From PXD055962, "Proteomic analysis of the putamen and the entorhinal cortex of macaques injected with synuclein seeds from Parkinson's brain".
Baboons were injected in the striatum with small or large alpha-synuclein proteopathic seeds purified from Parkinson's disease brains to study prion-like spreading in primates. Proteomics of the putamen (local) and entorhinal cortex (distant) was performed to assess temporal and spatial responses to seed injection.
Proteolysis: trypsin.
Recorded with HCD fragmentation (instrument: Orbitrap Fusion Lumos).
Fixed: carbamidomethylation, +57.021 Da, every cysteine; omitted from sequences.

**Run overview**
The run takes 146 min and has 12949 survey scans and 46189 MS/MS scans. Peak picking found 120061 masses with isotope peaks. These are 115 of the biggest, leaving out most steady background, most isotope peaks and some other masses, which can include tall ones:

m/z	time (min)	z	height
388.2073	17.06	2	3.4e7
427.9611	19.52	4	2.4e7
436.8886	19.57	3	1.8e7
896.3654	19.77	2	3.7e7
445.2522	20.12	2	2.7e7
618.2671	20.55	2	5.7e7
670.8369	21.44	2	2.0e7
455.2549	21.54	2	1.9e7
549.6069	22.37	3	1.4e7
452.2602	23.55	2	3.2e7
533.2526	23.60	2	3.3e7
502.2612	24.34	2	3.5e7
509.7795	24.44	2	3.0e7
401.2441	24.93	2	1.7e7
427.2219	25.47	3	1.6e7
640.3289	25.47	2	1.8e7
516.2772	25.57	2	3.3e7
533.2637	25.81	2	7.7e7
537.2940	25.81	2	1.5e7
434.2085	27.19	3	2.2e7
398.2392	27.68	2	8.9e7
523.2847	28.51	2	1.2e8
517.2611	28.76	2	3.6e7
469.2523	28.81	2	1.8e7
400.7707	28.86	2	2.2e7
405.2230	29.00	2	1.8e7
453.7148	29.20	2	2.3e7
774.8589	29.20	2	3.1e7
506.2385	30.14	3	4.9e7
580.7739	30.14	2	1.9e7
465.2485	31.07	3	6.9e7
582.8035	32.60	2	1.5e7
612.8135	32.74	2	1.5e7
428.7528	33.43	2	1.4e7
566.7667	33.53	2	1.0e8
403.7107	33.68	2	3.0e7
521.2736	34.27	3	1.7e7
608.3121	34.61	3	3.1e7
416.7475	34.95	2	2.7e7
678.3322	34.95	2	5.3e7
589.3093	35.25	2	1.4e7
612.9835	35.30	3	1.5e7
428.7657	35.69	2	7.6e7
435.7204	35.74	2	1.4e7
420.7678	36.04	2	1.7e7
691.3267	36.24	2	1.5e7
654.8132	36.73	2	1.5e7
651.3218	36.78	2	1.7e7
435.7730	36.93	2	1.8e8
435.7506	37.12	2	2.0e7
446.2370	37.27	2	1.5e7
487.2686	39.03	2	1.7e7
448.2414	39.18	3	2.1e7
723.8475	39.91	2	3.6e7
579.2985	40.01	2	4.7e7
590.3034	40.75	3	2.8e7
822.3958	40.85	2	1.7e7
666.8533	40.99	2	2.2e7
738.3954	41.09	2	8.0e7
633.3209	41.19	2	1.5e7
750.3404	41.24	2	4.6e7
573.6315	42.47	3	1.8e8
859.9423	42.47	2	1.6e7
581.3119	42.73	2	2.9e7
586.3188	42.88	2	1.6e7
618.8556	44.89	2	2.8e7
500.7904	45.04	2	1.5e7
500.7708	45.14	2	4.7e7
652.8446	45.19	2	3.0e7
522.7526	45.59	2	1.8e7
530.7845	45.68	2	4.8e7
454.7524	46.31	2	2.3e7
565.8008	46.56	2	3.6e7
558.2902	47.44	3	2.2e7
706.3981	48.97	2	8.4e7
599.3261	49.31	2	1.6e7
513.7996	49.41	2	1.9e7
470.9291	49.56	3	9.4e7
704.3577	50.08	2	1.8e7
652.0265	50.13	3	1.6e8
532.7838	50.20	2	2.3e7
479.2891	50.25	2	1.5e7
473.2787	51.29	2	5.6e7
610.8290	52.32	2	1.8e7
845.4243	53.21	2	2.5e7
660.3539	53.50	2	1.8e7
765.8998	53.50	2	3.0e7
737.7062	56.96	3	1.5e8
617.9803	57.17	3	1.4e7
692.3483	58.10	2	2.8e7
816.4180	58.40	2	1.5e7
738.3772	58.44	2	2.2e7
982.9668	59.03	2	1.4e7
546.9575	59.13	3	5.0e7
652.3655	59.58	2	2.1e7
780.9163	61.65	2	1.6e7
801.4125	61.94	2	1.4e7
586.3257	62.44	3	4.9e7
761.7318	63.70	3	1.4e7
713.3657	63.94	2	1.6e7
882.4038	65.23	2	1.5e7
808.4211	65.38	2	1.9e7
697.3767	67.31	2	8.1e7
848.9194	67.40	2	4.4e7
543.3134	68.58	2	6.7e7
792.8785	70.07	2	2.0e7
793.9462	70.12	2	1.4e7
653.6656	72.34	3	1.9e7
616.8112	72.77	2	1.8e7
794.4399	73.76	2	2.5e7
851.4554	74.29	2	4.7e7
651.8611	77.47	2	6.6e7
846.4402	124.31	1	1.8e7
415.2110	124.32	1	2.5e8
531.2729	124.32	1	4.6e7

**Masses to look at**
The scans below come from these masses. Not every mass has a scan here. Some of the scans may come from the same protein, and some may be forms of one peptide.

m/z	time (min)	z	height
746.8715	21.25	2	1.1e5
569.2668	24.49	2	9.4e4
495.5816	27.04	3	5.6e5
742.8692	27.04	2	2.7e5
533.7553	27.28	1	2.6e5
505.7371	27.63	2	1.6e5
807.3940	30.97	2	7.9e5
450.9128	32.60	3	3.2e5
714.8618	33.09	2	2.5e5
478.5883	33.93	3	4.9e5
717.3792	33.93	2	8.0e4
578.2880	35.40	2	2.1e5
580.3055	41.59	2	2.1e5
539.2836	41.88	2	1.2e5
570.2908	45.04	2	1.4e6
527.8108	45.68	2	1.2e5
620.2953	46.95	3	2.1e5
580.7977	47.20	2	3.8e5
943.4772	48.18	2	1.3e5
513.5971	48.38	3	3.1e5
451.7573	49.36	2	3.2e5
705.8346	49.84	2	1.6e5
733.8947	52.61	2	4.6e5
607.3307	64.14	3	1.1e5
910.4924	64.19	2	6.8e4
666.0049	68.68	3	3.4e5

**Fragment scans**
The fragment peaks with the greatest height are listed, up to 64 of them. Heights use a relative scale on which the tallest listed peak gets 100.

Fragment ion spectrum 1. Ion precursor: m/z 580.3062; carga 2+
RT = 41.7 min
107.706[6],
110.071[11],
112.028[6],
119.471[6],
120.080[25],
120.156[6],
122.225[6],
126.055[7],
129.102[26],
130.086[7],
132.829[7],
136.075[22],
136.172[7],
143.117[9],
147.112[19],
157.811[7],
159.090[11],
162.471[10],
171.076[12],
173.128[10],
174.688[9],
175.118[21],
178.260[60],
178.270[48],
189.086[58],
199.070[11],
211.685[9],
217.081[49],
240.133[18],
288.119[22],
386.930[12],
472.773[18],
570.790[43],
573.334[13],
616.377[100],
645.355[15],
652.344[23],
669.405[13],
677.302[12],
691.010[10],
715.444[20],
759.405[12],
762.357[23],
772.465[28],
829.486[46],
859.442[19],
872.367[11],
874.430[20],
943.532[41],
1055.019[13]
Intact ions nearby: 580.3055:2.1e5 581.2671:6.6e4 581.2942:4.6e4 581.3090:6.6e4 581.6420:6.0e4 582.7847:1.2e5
Matches:
1. SENGGVGSLLAR | confident, 99%
Source protein: SH3-containing GRB2-like protein 3-interacting protein 1 (SGIP1, A0A096N715, Papio anubis)
Marked peaks: 175.12: y1, 189.09: a2, 199.07: b2-H2O, 217.08: b2, 616.38: y6, 715.44: y7, 772.47: y8, 829.49: y9, 943.53: y10

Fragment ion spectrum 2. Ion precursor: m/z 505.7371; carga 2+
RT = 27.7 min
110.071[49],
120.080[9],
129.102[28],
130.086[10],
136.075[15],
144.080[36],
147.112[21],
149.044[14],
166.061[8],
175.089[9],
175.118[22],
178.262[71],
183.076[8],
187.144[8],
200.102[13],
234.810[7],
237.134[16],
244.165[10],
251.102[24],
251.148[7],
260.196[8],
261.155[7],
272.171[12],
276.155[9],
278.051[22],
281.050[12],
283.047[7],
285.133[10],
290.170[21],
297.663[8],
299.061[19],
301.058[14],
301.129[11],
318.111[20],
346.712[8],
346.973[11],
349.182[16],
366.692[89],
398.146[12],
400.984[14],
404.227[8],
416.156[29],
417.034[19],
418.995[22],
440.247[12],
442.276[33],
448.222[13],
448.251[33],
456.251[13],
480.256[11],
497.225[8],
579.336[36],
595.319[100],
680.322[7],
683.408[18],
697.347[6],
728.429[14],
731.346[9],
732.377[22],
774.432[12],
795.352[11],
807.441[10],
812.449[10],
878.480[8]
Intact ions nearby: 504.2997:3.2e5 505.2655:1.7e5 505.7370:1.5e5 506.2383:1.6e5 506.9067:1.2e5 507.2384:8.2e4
Matches:
1. DYHFVSSR | confident, 99%
Source protein: Disks large homolog 4 (DLG4, A0A096P2M8, Papio anubis)
Marked peaks: 110.07: immonium H, 120.08: immonium F, 136.08: immonium Y, 175.12: y1, 251.10: a2, 349.18: y3, 366.69: y6^2, 398.15: b3-H2O, 416.16: b3, 448.22: y7^2, 448.25: y4, 497.23: p-NH3^2, 595.32: y5, 732.38: y6

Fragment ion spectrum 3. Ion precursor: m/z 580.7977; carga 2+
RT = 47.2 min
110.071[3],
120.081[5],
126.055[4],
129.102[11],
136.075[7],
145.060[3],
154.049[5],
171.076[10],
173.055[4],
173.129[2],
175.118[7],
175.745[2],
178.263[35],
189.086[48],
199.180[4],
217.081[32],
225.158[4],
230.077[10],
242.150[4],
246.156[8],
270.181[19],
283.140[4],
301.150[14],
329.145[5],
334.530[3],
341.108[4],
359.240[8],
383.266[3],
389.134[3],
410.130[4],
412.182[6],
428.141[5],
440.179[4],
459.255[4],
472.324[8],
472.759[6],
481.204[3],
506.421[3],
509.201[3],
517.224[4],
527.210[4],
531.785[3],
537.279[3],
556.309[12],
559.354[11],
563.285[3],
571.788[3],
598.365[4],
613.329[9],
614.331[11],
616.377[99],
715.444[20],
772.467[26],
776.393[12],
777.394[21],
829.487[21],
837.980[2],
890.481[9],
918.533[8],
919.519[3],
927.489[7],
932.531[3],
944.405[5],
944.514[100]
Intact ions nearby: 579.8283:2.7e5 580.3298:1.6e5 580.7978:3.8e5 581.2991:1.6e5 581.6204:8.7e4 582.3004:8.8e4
Against scan 1, the neutral mass is about 0.98 Da heavier. Recurring here: scan 1's b2, y1, y6, y7, y8 and y9. Moved by the same mass: scan 1's y10 to 944.51.
Matches:
1. SEN(+0.98)GGVGSLLAR | confident, 99%
Source protein: SH3-containing GRB2-like protein 3-interacting protein 1 (SGIP1, A0A096N715, Papio anubis)
Marked peaks: 145.06: int GS, 173.06: int N(+0.98)G, 175.12: y1, 189.09: a2, 217.08: b2, 230.08: int N(+0.98)GG, 246.16: y2, 301.15: int GVGS, 329.15: int N(+0.98)GGV, 359.24: y3, 389.13: b4, 428.14: b5-H2O, 472.32: y4, 472.76: y10^2, 527.21: b6-H2O, 537.28: y11^2, 559.35: y5, 571.79: p-H2O^2, 598.37: y6-H2O, 616.38: y6, 715.44: y7, 772.47: y8, 829.49: y9, 927.49: y10-NH3, 944.51: y10

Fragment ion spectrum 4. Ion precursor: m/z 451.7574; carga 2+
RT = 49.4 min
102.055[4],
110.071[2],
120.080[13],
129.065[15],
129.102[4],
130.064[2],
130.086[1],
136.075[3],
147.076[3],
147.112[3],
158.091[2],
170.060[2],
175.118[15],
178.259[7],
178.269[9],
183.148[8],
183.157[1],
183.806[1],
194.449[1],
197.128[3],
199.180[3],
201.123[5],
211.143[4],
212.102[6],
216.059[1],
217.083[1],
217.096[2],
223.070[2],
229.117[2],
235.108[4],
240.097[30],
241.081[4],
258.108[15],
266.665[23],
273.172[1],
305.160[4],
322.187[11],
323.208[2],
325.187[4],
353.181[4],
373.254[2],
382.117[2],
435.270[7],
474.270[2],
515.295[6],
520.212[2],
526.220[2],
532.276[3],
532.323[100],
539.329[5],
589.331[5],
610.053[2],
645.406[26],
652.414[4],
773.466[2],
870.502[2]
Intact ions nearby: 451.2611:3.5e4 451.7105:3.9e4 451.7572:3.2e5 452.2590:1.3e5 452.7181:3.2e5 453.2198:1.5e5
Matches:
1. EQLPIFR | confident, 99%
Source protein: Transcription factor A, mitochondrial (A0A096P577, Papio anubis)
Marked peaks: 102.06: a1, 120.08: immonium F, 158.09: y1-NH3, 175.12: y1, 183.15: int LP-CO, 211.14: int LP, 240.10: b2-H2O, 241.08: b2-NH3, 258.11: b2, 266.67: y4^2, 305.16: y2-NH3, 322.19: y2, 323.21: y5^2, 353.18: b3-H2O, 435.27: y3, 515.30: y4-NH3, 532.32: y4, 645.41: y5, 773.47: y6

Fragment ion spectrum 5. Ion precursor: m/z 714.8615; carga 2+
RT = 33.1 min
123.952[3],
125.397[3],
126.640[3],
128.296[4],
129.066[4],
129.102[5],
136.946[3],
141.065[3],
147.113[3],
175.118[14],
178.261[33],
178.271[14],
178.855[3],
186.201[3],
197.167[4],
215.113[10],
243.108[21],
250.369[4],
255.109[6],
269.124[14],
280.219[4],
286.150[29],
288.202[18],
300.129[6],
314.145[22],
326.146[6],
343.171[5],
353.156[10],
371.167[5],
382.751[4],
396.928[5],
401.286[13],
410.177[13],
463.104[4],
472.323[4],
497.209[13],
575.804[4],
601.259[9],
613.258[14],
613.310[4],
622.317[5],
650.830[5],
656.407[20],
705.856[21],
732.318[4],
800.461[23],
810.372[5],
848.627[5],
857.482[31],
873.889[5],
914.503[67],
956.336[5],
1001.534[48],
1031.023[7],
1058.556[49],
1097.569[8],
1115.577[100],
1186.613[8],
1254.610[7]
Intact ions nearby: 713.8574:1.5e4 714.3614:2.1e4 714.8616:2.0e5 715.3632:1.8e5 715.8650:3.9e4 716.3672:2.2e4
Matches:
1. AGGGAGGSGGSGPSAILR | confident, 99%
Source protein: Calcium voltage-gated channel auxiliary subunit gamma 8 (CACNG8, A0A8I5R5P7, Papio anubis)
Marked peaks: 129.07: b2, 175.12: y1, 215.11: a4, 243.11: b4, 286.15: a5, 288.20: y2, 314.15: b5, 343.17: a6, 353.16: b6-H2O, 371.17: b6, 401.29: y3, 410.18: b7-H2O, 472.32: y4, 497.21: b8-H2O, 613.31: y15-H2O^2, 622.32: y15^2, 650.83: y16^2, 656.41: y6, 705.86: p-H2O^2, 800.46: y8, 857.48: y9, 914.50: y10, 1001.53: y11, 1058.56: y12, 1097.57: y13-H2O, 1115.58: y13, 1186.61: y14, 1254.61: b17

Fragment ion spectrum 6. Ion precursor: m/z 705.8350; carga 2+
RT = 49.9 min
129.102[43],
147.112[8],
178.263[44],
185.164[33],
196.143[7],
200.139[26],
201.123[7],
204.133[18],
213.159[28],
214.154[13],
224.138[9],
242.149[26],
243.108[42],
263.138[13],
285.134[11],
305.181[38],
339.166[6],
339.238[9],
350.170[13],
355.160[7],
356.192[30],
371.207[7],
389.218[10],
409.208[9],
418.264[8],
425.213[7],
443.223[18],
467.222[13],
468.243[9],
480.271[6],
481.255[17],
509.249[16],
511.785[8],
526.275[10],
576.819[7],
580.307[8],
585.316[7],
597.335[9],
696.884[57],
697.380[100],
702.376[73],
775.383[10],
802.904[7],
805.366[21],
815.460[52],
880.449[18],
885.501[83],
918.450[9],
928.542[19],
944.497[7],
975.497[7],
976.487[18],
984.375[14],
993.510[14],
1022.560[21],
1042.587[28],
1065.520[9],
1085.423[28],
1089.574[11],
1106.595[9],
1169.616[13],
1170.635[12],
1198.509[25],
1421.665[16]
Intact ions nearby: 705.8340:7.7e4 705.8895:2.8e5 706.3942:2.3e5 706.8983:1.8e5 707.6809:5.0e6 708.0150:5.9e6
Matches:
1. VLLTSDDEEKDF | probable, 90%
Source protein: SRA stem-loop-interacting RNA-binding protein, mitochondrial (SLIRP, A0A096NSA2, Papio anubis)
Marked peaks: 185.16: a2, 213.16: b2, 409.21: y3, 984.38: y8, 1085.42: y9, 1198.51: y10
Further peaks fit a co-eluting peptide: QLFHPEQLITGK/2 at m/z 705.89, with 147.11: y1, 204.13: y2, 242.15: b2, 305.18: y3, 389.22: b3, 418.26: y4, 526.28: b4, 885.50: y8, 993.51: b8, 1022.56: y9, 1106.60: b9

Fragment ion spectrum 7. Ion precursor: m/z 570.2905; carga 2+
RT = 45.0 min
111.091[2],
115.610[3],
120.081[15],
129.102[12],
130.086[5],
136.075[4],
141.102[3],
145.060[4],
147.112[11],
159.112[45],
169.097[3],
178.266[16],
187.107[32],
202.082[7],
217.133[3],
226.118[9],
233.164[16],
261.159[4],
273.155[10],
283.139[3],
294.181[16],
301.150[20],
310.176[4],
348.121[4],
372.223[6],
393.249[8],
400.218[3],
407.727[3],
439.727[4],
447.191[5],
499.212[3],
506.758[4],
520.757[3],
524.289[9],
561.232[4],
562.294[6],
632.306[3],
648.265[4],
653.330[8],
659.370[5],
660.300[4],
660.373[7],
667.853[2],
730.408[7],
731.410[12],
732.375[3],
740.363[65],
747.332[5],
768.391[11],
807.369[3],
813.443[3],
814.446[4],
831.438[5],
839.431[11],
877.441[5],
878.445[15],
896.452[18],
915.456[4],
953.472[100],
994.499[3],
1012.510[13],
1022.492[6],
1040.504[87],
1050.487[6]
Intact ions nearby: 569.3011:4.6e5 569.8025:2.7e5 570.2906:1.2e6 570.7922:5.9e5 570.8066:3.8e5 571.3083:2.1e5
Matches:
1. VSGGVSEMVFK | confident, 99%
Source protein: Receptor-type tyrosine-protein phosphatase zeta (PTPRZ1, A0A096MQ68, Papio anubis)
Marked peaks: 120.08: immonium F, 129.10: y1-H2O, 130.09: y1-NH3, 145.06: int SG, 147.11: y1, 159.11: a2, 169.10: b2-H2O, 187.11: b2, 202.08: int SGG, 226.12: b3-H2O, 273.16: a4, 283.14: b4-H2O, 294.18: y2, 301.15: b4, 348.12: int SEM, 372.22: a5, 393.25: y3, 400.22: b5, 439.73: y8-H2O^2, 447.19: int VSEM, 520.76: y10^2, 524.29: y4, 653.33: y5, 740.36: y6, 747.33: b8, 839.43: y7, 878.45: y8-H2O, 896.45: y8, 953.47: y9, 1022.49: y10-H2O, 1040.50: y10
Further peaks fit a co-eluting peptide: KPFPDFVYK/2 at m/z 570.81, with 310.18: y2, 732.38: b6, 768.39: y6, 831.44: b7, 915.46: y7, 994.50: b8, 1012.51: y8

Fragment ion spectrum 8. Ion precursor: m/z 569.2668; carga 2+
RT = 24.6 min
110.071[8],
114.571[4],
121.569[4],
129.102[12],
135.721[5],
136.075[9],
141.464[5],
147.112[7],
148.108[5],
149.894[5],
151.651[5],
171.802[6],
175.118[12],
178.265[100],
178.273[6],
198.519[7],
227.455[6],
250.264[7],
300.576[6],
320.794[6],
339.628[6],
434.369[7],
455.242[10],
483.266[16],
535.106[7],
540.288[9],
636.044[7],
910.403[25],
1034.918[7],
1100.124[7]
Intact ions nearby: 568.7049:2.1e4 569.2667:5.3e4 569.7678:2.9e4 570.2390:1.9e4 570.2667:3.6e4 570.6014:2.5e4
Matches: unassigned

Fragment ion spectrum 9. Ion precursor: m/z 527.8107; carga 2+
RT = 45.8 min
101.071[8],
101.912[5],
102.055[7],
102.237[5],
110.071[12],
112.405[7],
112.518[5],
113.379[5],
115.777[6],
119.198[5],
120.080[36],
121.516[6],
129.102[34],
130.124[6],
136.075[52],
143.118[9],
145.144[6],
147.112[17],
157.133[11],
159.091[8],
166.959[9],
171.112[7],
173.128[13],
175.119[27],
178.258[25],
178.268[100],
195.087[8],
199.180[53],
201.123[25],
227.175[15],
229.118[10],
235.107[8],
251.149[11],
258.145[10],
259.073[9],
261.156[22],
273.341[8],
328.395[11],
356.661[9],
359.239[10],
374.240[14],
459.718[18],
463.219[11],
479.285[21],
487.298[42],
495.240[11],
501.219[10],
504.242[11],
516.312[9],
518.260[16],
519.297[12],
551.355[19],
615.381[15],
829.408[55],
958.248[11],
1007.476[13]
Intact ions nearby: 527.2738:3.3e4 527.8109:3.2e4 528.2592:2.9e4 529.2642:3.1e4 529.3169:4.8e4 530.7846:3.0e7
Matches: no reliable match

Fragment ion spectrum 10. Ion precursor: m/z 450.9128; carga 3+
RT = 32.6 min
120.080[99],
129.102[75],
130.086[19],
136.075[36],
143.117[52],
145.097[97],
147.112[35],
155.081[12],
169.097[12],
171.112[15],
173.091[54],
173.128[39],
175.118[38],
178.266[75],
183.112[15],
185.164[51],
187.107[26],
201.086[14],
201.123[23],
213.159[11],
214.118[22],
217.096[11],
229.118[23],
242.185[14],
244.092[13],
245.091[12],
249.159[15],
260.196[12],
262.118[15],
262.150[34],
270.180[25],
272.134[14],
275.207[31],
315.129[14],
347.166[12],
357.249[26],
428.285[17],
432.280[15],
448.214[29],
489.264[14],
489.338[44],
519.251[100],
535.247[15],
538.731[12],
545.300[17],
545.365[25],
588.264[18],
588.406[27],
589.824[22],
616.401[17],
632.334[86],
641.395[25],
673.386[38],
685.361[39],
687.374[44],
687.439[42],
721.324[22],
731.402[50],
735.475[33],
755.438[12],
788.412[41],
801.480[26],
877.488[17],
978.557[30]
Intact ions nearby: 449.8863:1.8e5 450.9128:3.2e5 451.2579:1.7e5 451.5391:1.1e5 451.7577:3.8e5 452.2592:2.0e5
Matches: not identified

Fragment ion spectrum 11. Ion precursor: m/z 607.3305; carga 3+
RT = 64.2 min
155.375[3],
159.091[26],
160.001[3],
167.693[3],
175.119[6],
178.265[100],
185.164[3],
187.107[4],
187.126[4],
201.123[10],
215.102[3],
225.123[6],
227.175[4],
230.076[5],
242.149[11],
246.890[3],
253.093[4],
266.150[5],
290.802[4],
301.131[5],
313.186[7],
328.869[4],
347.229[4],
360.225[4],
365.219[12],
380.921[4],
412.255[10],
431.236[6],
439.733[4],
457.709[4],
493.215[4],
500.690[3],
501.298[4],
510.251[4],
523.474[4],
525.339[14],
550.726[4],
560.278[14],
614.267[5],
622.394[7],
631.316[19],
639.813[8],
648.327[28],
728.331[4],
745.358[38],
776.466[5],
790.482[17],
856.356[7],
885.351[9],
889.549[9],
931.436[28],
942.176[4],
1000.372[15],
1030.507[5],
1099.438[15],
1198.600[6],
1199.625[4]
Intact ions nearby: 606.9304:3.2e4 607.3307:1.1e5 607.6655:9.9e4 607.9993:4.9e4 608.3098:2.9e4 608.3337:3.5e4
Matches:
1. LQAVLPPAVWNAEQQR | confident, 99%
Source protein: SH3-containing GRB2-like protein 3-interacting protein 1 (SGIP1, A0A096N715, Papio anubis)
Marked peaks: 159.09: immonium W, 175.12: y1, 225.12: b2-NH3, 242.15: b2, 266.15: int PPA, 301.13: int WN, 313.19: b3, 365.22: int PPAV, 412.26: b4, 431.24: y3, 457.71: y7-NH3^2, 525.34: b5, 560.28: y4, 622.39: b6, 631.32: y5, 639.81: y11-NH3^2, 648.33: y11^2, 728.33: y6-NH3, 745.36: y6, 790.48: b8, 889.55: b9, 931.44: y7, 1030.51: y8, 1198.60: y10

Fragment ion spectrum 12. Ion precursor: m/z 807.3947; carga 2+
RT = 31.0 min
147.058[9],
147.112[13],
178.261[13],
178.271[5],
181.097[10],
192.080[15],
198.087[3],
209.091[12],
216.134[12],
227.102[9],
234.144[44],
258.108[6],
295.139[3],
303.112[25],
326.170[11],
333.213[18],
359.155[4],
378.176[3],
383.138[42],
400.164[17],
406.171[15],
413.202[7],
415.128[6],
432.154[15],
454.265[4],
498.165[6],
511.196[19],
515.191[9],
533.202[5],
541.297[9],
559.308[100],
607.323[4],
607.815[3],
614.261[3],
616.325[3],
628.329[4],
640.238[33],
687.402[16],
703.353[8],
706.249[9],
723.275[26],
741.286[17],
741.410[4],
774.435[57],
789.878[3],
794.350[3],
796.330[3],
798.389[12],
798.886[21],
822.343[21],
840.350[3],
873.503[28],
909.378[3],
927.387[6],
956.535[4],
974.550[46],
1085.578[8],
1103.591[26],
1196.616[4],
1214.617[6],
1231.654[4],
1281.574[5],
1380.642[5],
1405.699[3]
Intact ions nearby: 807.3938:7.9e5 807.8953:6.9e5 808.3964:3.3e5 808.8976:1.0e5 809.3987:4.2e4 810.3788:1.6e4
Matches: no confident match

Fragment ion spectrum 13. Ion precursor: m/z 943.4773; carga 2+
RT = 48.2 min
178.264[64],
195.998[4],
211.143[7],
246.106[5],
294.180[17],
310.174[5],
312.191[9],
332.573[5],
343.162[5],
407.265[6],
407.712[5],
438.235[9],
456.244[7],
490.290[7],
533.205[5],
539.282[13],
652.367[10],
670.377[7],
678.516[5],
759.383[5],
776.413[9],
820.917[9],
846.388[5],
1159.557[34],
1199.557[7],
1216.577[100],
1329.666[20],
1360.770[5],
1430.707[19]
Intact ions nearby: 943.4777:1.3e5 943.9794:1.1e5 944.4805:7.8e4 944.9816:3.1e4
Matches:
1. TGSPLTIGPGNDQSATEIK | probable, 90%
Source protein: SH3-containing GRB2-like protein 3-interacting protein 1 (SGIP1, A0A096N715, Papio anubis)
Marked peaks: 211.14: int PL, 246.11: b3, 294.18: int PLT-H2O, 312.19: int PLT, 343.16: b4, 438.24: b5-H2O, 456.24: b5, 490.29: y4, 539.28: b6-H2O, 652.37: b7-H2O, 670.38: b7, 759.38: y7-NH3, 776.41: y7, 1159.56: y11, 1199.56: y12-NH3, 1216.58: y12, 1329.67: y13, 1430.71: y14

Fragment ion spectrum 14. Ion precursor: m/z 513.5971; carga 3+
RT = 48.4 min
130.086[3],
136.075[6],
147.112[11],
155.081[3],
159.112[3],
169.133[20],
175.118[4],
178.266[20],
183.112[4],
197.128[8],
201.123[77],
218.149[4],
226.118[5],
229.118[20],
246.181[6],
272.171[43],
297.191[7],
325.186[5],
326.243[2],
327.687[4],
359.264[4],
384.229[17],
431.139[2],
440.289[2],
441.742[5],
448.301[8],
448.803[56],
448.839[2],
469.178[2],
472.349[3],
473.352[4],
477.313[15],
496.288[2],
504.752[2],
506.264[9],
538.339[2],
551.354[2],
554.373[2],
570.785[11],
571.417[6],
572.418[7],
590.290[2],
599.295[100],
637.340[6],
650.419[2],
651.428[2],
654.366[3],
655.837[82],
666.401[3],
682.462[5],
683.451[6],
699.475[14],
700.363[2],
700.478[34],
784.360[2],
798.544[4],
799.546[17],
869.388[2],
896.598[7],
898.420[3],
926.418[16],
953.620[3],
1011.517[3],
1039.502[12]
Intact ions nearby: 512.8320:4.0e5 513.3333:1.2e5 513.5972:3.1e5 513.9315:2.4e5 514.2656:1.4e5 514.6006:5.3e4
Matches:
1. DLLGEEDIPREPR | confident, 99%
Source protein: Disks large homolog 4 (DLG4, A0A096P2M8, Papio anubis)
Marked peaks: 175.12: y1, 201.12: a2, 229.12: b2, 272.17: y2, 327.69: y5^2, 384.23: y6^2, 431.14: int GEED, 441.74: y7^2, 496.29: int IPRE, 506.26: y8^2, 570.79: y9^2, 590.29: y10-H2O^2, 599.30: y10^2, 637.34: y5-NH3, 654.37: y5, 655.84: y11^2, 1011.52: y8
Further peaks fit a co-eluting peptide: AGPVQVLIVK/2 at m/z 512.33, with 147.11: y1, 226.12: b3, 246.18: y2, 325.19: b4, 359.26: y3, 472.35: y4, 571.42: y5, 699.48: y6, 798.54: y7

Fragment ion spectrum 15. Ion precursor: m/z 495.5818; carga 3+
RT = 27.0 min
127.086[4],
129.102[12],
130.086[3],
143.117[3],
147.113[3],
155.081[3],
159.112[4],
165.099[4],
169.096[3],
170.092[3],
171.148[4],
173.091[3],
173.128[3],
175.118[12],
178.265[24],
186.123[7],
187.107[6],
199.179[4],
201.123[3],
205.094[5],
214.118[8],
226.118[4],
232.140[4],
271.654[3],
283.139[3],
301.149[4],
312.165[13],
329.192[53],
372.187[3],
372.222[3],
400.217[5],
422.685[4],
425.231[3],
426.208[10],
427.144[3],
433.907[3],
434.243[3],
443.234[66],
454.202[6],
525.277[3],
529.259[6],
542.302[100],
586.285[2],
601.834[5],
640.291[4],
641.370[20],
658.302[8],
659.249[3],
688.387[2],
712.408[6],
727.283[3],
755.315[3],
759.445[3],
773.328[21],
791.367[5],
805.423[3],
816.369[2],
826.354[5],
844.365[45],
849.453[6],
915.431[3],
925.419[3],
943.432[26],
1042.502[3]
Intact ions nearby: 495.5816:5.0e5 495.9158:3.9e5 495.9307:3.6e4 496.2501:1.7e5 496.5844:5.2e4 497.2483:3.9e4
Matches:
1. GKDVEEDAVVNPGR | confident, 99%
Source protein: Receptor-type tyrosine-protein phosphatase zeta (PTPRZ1, A0A096MQ68, Papio anubis)
Marked peaks: 127.09: int PG-CO, 155.08: int PG, 165.10: y3^2, 169.10: b2-NH3, 175.12: y1, 186.12: b2, 214.12: int VN, 232.14: y2, 271.65: y5^2, 283.14: b3-H2O, 301.15: b3, 312.17: y3-NH3, 329.19: y3, 372.22: a4, 400.22: b4, 422.69: b8^2, 426.21: y4-NH3, 443.23: y4, 525.28: y5-NH3, 529.26: b5, 542.30: y5, 640.29: b6-H2O, 641.37: y6, 658.30: b6, 712.41: y7, 755.32: b7-H2O, 773.33: b7, 816.37: a8, 826.35: b8-H2O, 844.37: b8, 925.42: b9-H2O, 943.43: b9, 1042.50: b10

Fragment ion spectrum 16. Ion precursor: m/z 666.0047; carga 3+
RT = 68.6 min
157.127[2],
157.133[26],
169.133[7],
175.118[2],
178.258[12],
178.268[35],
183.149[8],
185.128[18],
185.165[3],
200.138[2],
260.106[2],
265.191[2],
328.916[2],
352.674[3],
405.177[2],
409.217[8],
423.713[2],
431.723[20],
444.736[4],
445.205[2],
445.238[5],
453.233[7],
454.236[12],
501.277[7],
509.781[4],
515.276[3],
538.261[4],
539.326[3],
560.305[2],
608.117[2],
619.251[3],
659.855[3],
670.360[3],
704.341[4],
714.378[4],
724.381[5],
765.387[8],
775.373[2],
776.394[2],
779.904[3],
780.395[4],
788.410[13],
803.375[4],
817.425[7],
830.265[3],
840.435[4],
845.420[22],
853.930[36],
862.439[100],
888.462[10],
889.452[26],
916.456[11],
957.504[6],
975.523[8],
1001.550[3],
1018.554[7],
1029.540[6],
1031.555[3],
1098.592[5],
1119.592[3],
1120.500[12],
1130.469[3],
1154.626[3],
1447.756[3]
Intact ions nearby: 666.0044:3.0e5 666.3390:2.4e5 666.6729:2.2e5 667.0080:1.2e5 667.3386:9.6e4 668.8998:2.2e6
Matches: unassigned

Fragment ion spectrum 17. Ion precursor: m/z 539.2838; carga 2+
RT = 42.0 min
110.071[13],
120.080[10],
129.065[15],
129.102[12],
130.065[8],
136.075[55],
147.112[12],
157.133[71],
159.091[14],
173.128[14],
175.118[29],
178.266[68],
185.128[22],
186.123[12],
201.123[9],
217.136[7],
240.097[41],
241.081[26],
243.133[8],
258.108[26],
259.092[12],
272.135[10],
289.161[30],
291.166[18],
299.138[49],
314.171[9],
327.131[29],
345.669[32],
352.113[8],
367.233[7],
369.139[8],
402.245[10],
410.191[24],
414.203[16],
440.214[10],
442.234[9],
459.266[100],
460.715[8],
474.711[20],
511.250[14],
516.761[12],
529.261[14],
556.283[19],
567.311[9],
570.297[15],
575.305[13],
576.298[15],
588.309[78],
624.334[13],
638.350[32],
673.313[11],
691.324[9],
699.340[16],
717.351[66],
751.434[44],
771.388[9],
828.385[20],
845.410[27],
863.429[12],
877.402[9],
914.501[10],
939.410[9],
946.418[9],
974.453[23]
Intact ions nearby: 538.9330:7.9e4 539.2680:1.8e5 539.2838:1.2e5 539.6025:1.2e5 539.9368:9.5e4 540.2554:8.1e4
Matches:
1. YYIAASYVK | confident, 99%
Source protein: folate gamma-glutamyl hydrolase (GGH, A0A8I5NTG5, Papio anubis)
Marked peaks: 129.10: y1-H2O, 136.08: immonium Y, 147.11: y1, 299.14: a2, 327.13: b2, 440.21: b3, 511.25: b4, 567.31: y5, 638.35: y6, 751.43: y7, 914.50: y8
Further peaks fit a co-eluting peptide: AIEQSIEQEEGLNR/3 at m/z 539.27, with 175.12: y1, 185.13: b2, 289.16: y2, 314.17: b3, 402.25: y3, 459.27: y4, 529.26: b5, 588.31: y5, 717.35: y6, 771.39: b7, 845.41: y7, 974.45: y8

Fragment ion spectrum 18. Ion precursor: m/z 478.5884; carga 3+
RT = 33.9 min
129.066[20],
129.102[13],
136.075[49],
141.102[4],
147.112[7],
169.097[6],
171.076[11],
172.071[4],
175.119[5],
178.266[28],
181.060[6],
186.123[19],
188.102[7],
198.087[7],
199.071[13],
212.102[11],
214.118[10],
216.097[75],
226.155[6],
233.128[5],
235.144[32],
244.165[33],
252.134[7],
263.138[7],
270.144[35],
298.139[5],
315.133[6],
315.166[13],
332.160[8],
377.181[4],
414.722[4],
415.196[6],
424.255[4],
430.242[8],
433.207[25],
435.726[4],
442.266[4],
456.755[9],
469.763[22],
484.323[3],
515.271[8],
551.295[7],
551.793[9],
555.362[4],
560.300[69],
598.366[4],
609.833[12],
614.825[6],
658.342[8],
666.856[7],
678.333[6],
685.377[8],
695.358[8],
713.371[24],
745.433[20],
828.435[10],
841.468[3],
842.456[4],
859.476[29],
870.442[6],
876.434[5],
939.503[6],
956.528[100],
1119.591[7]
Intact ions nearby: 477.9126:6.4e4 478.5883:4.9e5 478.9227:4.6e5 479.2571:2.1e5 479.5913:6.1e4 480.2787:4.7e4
Matches:
1. TNVYPNFRPTPK | confident, 99%
Source protein: NADH dehydrogenase [ubiquinone] 1 beta subcomplex subunit 4 (NDUFB4, A0A096NXW1, Papio anubis)
Marked peaks: 129.10: y1-H2O, 136.08: immonium Y, 147.11: y1, 186.12: int NV-CO, 188.10: a2, 198.09: b2-H2O, 199.07: b2-NH3, 212.10: int PN, 214.12: int NV, 216.10: b2, 226.16: y2-H2O, 235.14: int VY-CO, 244.17: y2, 263.14: int VY, 298.14: b3-NH3, 315.17: b3, 377.18: int NVY, 424.26: y4-H2O, 430.24: y7^2, 442.27: y4, 469.76: y8-H2O^2, 515.27: int PNFR, 551.30: y9-H2O^2, 551.79: y9-H2O^2 isotope, 560.30: y9^2, 598.37: y5, 609.83: y10^2, 658.34: y11-NH3^2, 666.86: y11^2, 713.37: int PNFRPT, 745.43: y6, 841.47: y7-H2O, 842.46: y7-NH3, 859.48: y7, 939.50: y8-NH3, 956.53: y8, 1119.59: y9

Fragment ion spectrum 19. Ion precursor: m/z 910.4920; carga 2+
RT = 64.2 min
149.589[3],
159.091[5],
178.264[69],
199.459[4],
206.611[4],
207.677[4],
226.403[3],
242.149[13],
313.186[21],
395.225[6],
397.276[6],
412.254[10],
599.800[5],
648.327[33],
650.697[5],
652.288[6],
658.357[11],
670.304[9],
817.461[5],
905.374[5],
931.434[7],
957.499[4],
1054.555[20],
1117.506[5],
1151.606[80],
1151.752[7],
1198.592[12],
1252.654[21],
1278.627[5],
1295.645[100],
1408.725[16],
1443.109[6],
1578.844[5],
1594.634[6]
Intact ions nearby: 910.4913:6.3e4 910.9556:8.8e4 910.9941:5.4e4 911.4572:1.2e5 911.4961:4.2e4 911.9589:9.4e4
The same neutral mass as scan 11, in a different charge state and at about the same time. Recurring here: scan 11's b2, b3, b4, y7, y10 and y11^2.
Matches:
1. LQAVLPPAVWNAEQQR | probable, 90%
Source protein: SH3-containing GRB2-like protein 3-interacting protein 1 (SGIP1, A0A096N715, Papio anubis)
Marked peaks: 159.09: immonium W, 242.15: b2, 313.19: b3, 395.23: b4-NH3, 412.25: b4, 599.80: y10^2, 648.33: y11^2, 931.43: y7, 1198.59: y10, 1278.63: y11-NH3, 1295.65: y11, 1408.73: y12, 1578.84: y14

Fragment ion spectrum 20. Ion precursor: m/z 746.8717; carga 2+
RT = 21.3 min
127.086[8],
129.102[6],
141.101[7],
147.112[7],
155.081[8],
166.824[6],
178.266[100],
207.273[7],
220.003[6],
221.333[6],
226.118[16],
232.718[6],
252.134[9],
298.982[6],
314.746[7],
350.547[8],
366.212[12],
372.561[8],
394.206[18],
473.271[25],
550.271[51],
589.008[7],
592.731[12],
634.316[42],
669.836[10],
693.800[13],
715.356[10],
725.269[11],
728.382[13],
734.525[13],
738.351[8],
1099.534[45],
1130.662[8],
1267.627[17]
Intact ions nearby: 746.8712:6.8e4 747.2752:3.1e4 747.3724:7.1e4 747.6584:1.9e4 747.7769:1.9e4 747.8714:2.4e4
Matches:
1. GPAPAPQQGSEPQTK | probable, 90%
Source protein: Rab-like protein 6 (RABL6, A0A096NRR1, Papio anubis)
Marked peaks: 127.09: a2, 129.10: y1-H2O, 147.11: y1, 155.08: b2, 226.12: b3, 366.21: a5, 394.21: b5, 473.27: y4, 550.27: y10^2, 634.32: y12^2, 669.84: y13^2, 738.35: p-NH3^2, 1099.53: y10, 1267.63: y12

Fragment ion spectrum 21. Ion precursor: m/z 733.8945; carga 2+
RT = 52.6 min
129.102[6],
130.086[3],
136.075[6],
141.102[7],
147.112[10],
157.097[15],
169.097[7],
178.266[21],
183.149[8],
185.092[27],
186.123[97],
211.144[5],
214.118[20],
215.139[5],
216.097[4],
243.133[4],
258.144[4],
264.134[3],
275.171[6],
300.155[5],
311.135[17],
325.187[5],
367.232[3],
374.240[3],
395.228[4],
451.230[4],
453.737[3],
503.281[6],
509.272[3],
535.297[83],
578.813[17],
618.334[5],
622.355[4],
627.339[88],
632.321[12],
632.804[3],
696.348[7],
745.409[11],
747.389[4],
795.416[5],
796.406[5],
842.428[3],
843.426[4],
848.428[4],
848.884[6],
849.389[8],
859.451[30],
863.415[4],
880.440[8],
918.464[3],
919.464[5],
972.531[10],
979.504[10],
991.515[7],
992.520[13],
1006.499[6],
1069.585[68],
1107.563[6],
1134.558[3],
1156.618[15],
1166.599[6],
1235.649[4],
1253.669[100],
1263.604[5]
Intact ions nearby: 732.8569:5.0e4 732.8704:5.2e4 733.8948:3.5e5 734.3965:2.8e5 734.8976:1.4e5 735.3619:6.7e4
Matches:
1. NVPSPLNLEEVQK | confident, 99%
Source protein: SH3-containing GRB2-like protein 3-interacting protein 1 (SGIP1, A0A096N715, Papio anubis)
Marked peaks: 129.10: y1-H2O, 130.09: y1-NH3, 147.11: y1, 157.10: int PS-CO, 183.15: int PL-CO, 185.09: int PS, 186.12: a2, 211.14: int PL, 214.12: b2, 215.14: int LE-CO, 243.13: int LE, 258.14: y2-NH3, 275.17: y2, 325.19: int PLN, 374.24: y3, 395.23: int PSPL, 503.28: y4, 509.27: int PSPLN, 535.30: y9^2, 578.81: y10^2, 618.33: y11-H2O^2, 622.36: int PSPLNL, 627.34: y11^2, 632.32: y5, 745.41: y6, 842.43: y7-NH3, 859.45: y7, 972.53: y8, 1069.59: y9, 1156.62: y10, 1235.65: y11-H2O, 1253.67: y11

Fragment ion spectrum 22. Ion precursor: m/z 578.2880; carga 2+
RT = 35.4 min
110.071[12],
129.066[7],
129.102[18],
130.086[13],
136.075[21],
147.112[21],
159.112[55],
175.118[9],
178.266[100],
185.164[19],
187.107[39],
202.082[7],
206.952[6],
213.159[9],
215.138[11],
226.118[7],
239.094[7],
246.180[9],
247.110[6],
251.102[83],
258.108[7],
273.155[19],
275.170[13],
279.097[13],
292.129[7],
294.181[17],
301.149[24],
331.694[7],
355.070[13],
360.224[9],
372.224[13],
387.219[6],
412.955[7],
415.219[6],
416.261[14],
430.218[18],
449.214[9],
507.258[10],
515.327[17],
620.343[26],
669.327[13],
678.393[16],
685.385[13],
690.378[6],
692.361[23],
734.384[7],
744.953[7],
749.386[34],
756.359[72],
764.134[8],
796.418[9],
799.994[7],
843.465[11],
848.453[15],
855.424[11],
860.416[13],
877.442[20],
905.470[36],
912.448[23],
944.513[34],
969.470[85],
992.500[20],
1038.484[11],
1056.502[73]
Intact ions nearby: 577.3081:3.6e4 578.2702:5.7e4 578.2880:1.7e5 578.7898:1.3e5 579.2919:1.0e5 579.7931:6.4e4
Compared with scan 7, the neutral mass is about 16.00 Da heavier. Recurring here: that scan's b2, b4, y1 and y2. Shifted by that mass: that scan's y5 to 669.33, y6 to 756.36, y7 to 855.42, y8 to 912.45, y9 to 969.47.
Matches:
1. VSGGVSEM(+15.99)VFK | confident, 99%
Source protein: Receptor-type tyrosine-protein phosphatase zeta (PTPRZ1, A0A096MQ68, Papio anubis)
Marked peaks: 129.10: y1-H2O, 130.09: y1-NH3, 147.11: y1, 159.11: a2, 187.11: b2, 202.08: int SGG, 226.12: b3-H2O, 273.16: a4, 294.18: y2, 301.15: b4, 669.33: y5, 692.36: y6-CH4SO, 756.36: y6, 848.45: y8-CH4SO, 855.42: y7, 905.47: y9-CH4SO, 912.45: y8, 969.47: y9, 992.50: y10-CH4SO, 1038.48: y10-H2O, 1056.50: y10
Further peaks fit a co-eluting peptide: DYQELM(+15.99)NVK/2 at m/z 578.27, with 246.18: y2, 279.10: b2, 360.22: y3, 507.26: y4, 620.34: y5, 749.39: y6, 877.44: y7

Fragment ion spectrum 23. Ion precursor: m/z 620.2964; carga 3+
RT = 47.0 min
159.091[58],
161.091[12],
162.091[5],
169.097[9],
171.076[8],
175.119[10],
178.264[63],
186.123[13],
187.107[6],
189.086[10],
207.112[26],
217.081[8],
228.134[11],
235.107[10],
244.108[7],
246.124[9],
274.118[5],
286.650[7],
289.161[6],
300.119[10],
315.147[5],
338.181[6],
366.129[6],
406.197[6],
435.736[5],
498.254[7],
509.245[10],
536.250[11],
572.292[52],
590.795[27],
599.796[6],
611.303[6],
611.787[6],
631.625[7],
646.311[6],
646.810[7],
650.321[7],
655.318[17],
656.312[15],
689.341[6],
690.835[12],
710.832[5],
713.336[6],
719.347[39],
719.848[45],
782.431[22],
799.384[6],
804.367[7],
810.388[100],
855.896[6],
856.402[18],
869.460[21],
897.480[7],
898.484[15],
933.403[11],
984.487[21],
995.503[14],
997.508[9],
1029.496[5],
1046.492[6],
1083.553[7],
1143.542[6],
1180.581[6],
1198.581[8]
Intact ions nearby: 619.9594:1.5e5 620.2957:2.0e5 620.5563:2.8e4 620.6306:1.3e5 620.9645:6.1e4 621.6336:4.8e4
Matches:
1. TSEELTDVDSPLPHYR | confident, 99%
Source protein: Ermin (ERMN, A0A096MV43, Papio anubis)
Marked peaks: 161.09: a2, 171.08: b2-H2O, 175.12: y1, 189.09: b2, 286.65: y4^2, 300.12: b3-H2O, 338.18: y2, 572.29: y4, 590.80: y10-H2O^2, 599.80: y10^2, 650.32: y11^2, 782.43: y6, 869.46: y7, 984.49: y8, 1083.55: y9, 1180.58: y10-H2O, 1198.58: y10

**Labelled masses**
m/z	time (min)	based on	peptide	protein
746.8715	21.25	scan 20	GPAPAPQQGSEPQTK	RABL6
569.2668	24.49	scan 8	unlabelled	-
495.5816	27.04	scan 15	GKDVEEDAVVNPGR	PTPRZ1
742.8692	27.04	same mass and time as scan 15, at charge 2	GKDVEEDAVVNPGR	PTPRZ1
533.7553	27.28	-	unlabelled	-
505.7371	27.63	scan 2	DYHFVSSR	DLG4
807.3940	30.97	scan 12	unlabelled	-
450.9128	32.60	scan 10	unlabelled	-
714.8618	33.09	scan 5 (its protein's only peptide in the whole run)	AGGGAGGSGGSGPSAILR	CACNG8 (rests on one peptide)
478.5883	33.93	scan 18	TNVYPNFRPTPK	NDUFB4
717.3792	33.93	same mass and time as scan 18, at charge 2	TNVYPNFRPTPK	NDUFB4
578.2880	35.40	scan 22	VSGGVSEM(+15.99)VFK	PTPRZ1
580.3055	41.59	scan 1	SENGGVGSLLAR	SGIP1
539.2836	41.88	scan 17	YYIAASYVK	GGH
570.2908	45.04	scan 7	VSGGVSEMVFK	PTPRZ1
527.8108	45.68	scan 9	unlabelled	-
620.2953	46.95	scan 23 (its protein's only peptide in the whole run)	TSEELTDVDSPLPHYR	ERMN (rests on one peptide)
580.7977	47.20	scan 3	SEN(+0.98)GGVGSLLAR	SGIP1
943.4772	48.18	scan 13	TGSPLTIGPGNDQSATEIK	SGIP1
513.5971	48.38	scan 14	DLLGEEDIPREPR	DLG4
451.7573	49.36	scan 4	EQLPIFR	Transcription factor A, mitochondrial (A0A096P577)
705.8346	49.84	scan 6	VLLTSDDEEKDF	SLIRP
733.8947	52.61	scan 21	NVPSPLNLEEVQK	SGIP1
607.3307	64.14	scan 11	LQAVLPPAVWNAEQQR	SGIP1
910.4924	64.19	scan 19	LQAVLPPAVWNAEQQR	SGIP1
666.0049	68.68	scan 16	unlabelled	-

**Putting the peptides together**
- Scans 1, 3, 11, 13, 19 and 21: 4 peptides of SH3-containing GRB2-like protein 3-interacting protein 1 (SGIP1, A0A096N715, Papio anubis). These scans cover residues 267-285, 373-385, 767-782 and 794-805 of its 859 residues.
- Scans 2 and 14: 2 peptides of Disks large homolog 4 (DLG4, A0A096P2M8, Papio anubis). These scans cover residues 343-355 and 622-629 of its 767 residues.
- Scans 7, 15 and 22: 2 peptides of Receptor-type tyrosine-protein phosphatase zeta (PTPRZ1, A0A096MQ68, Papio anubis). These scans cover residues 112-122 and 434-447 of its 2319 residues.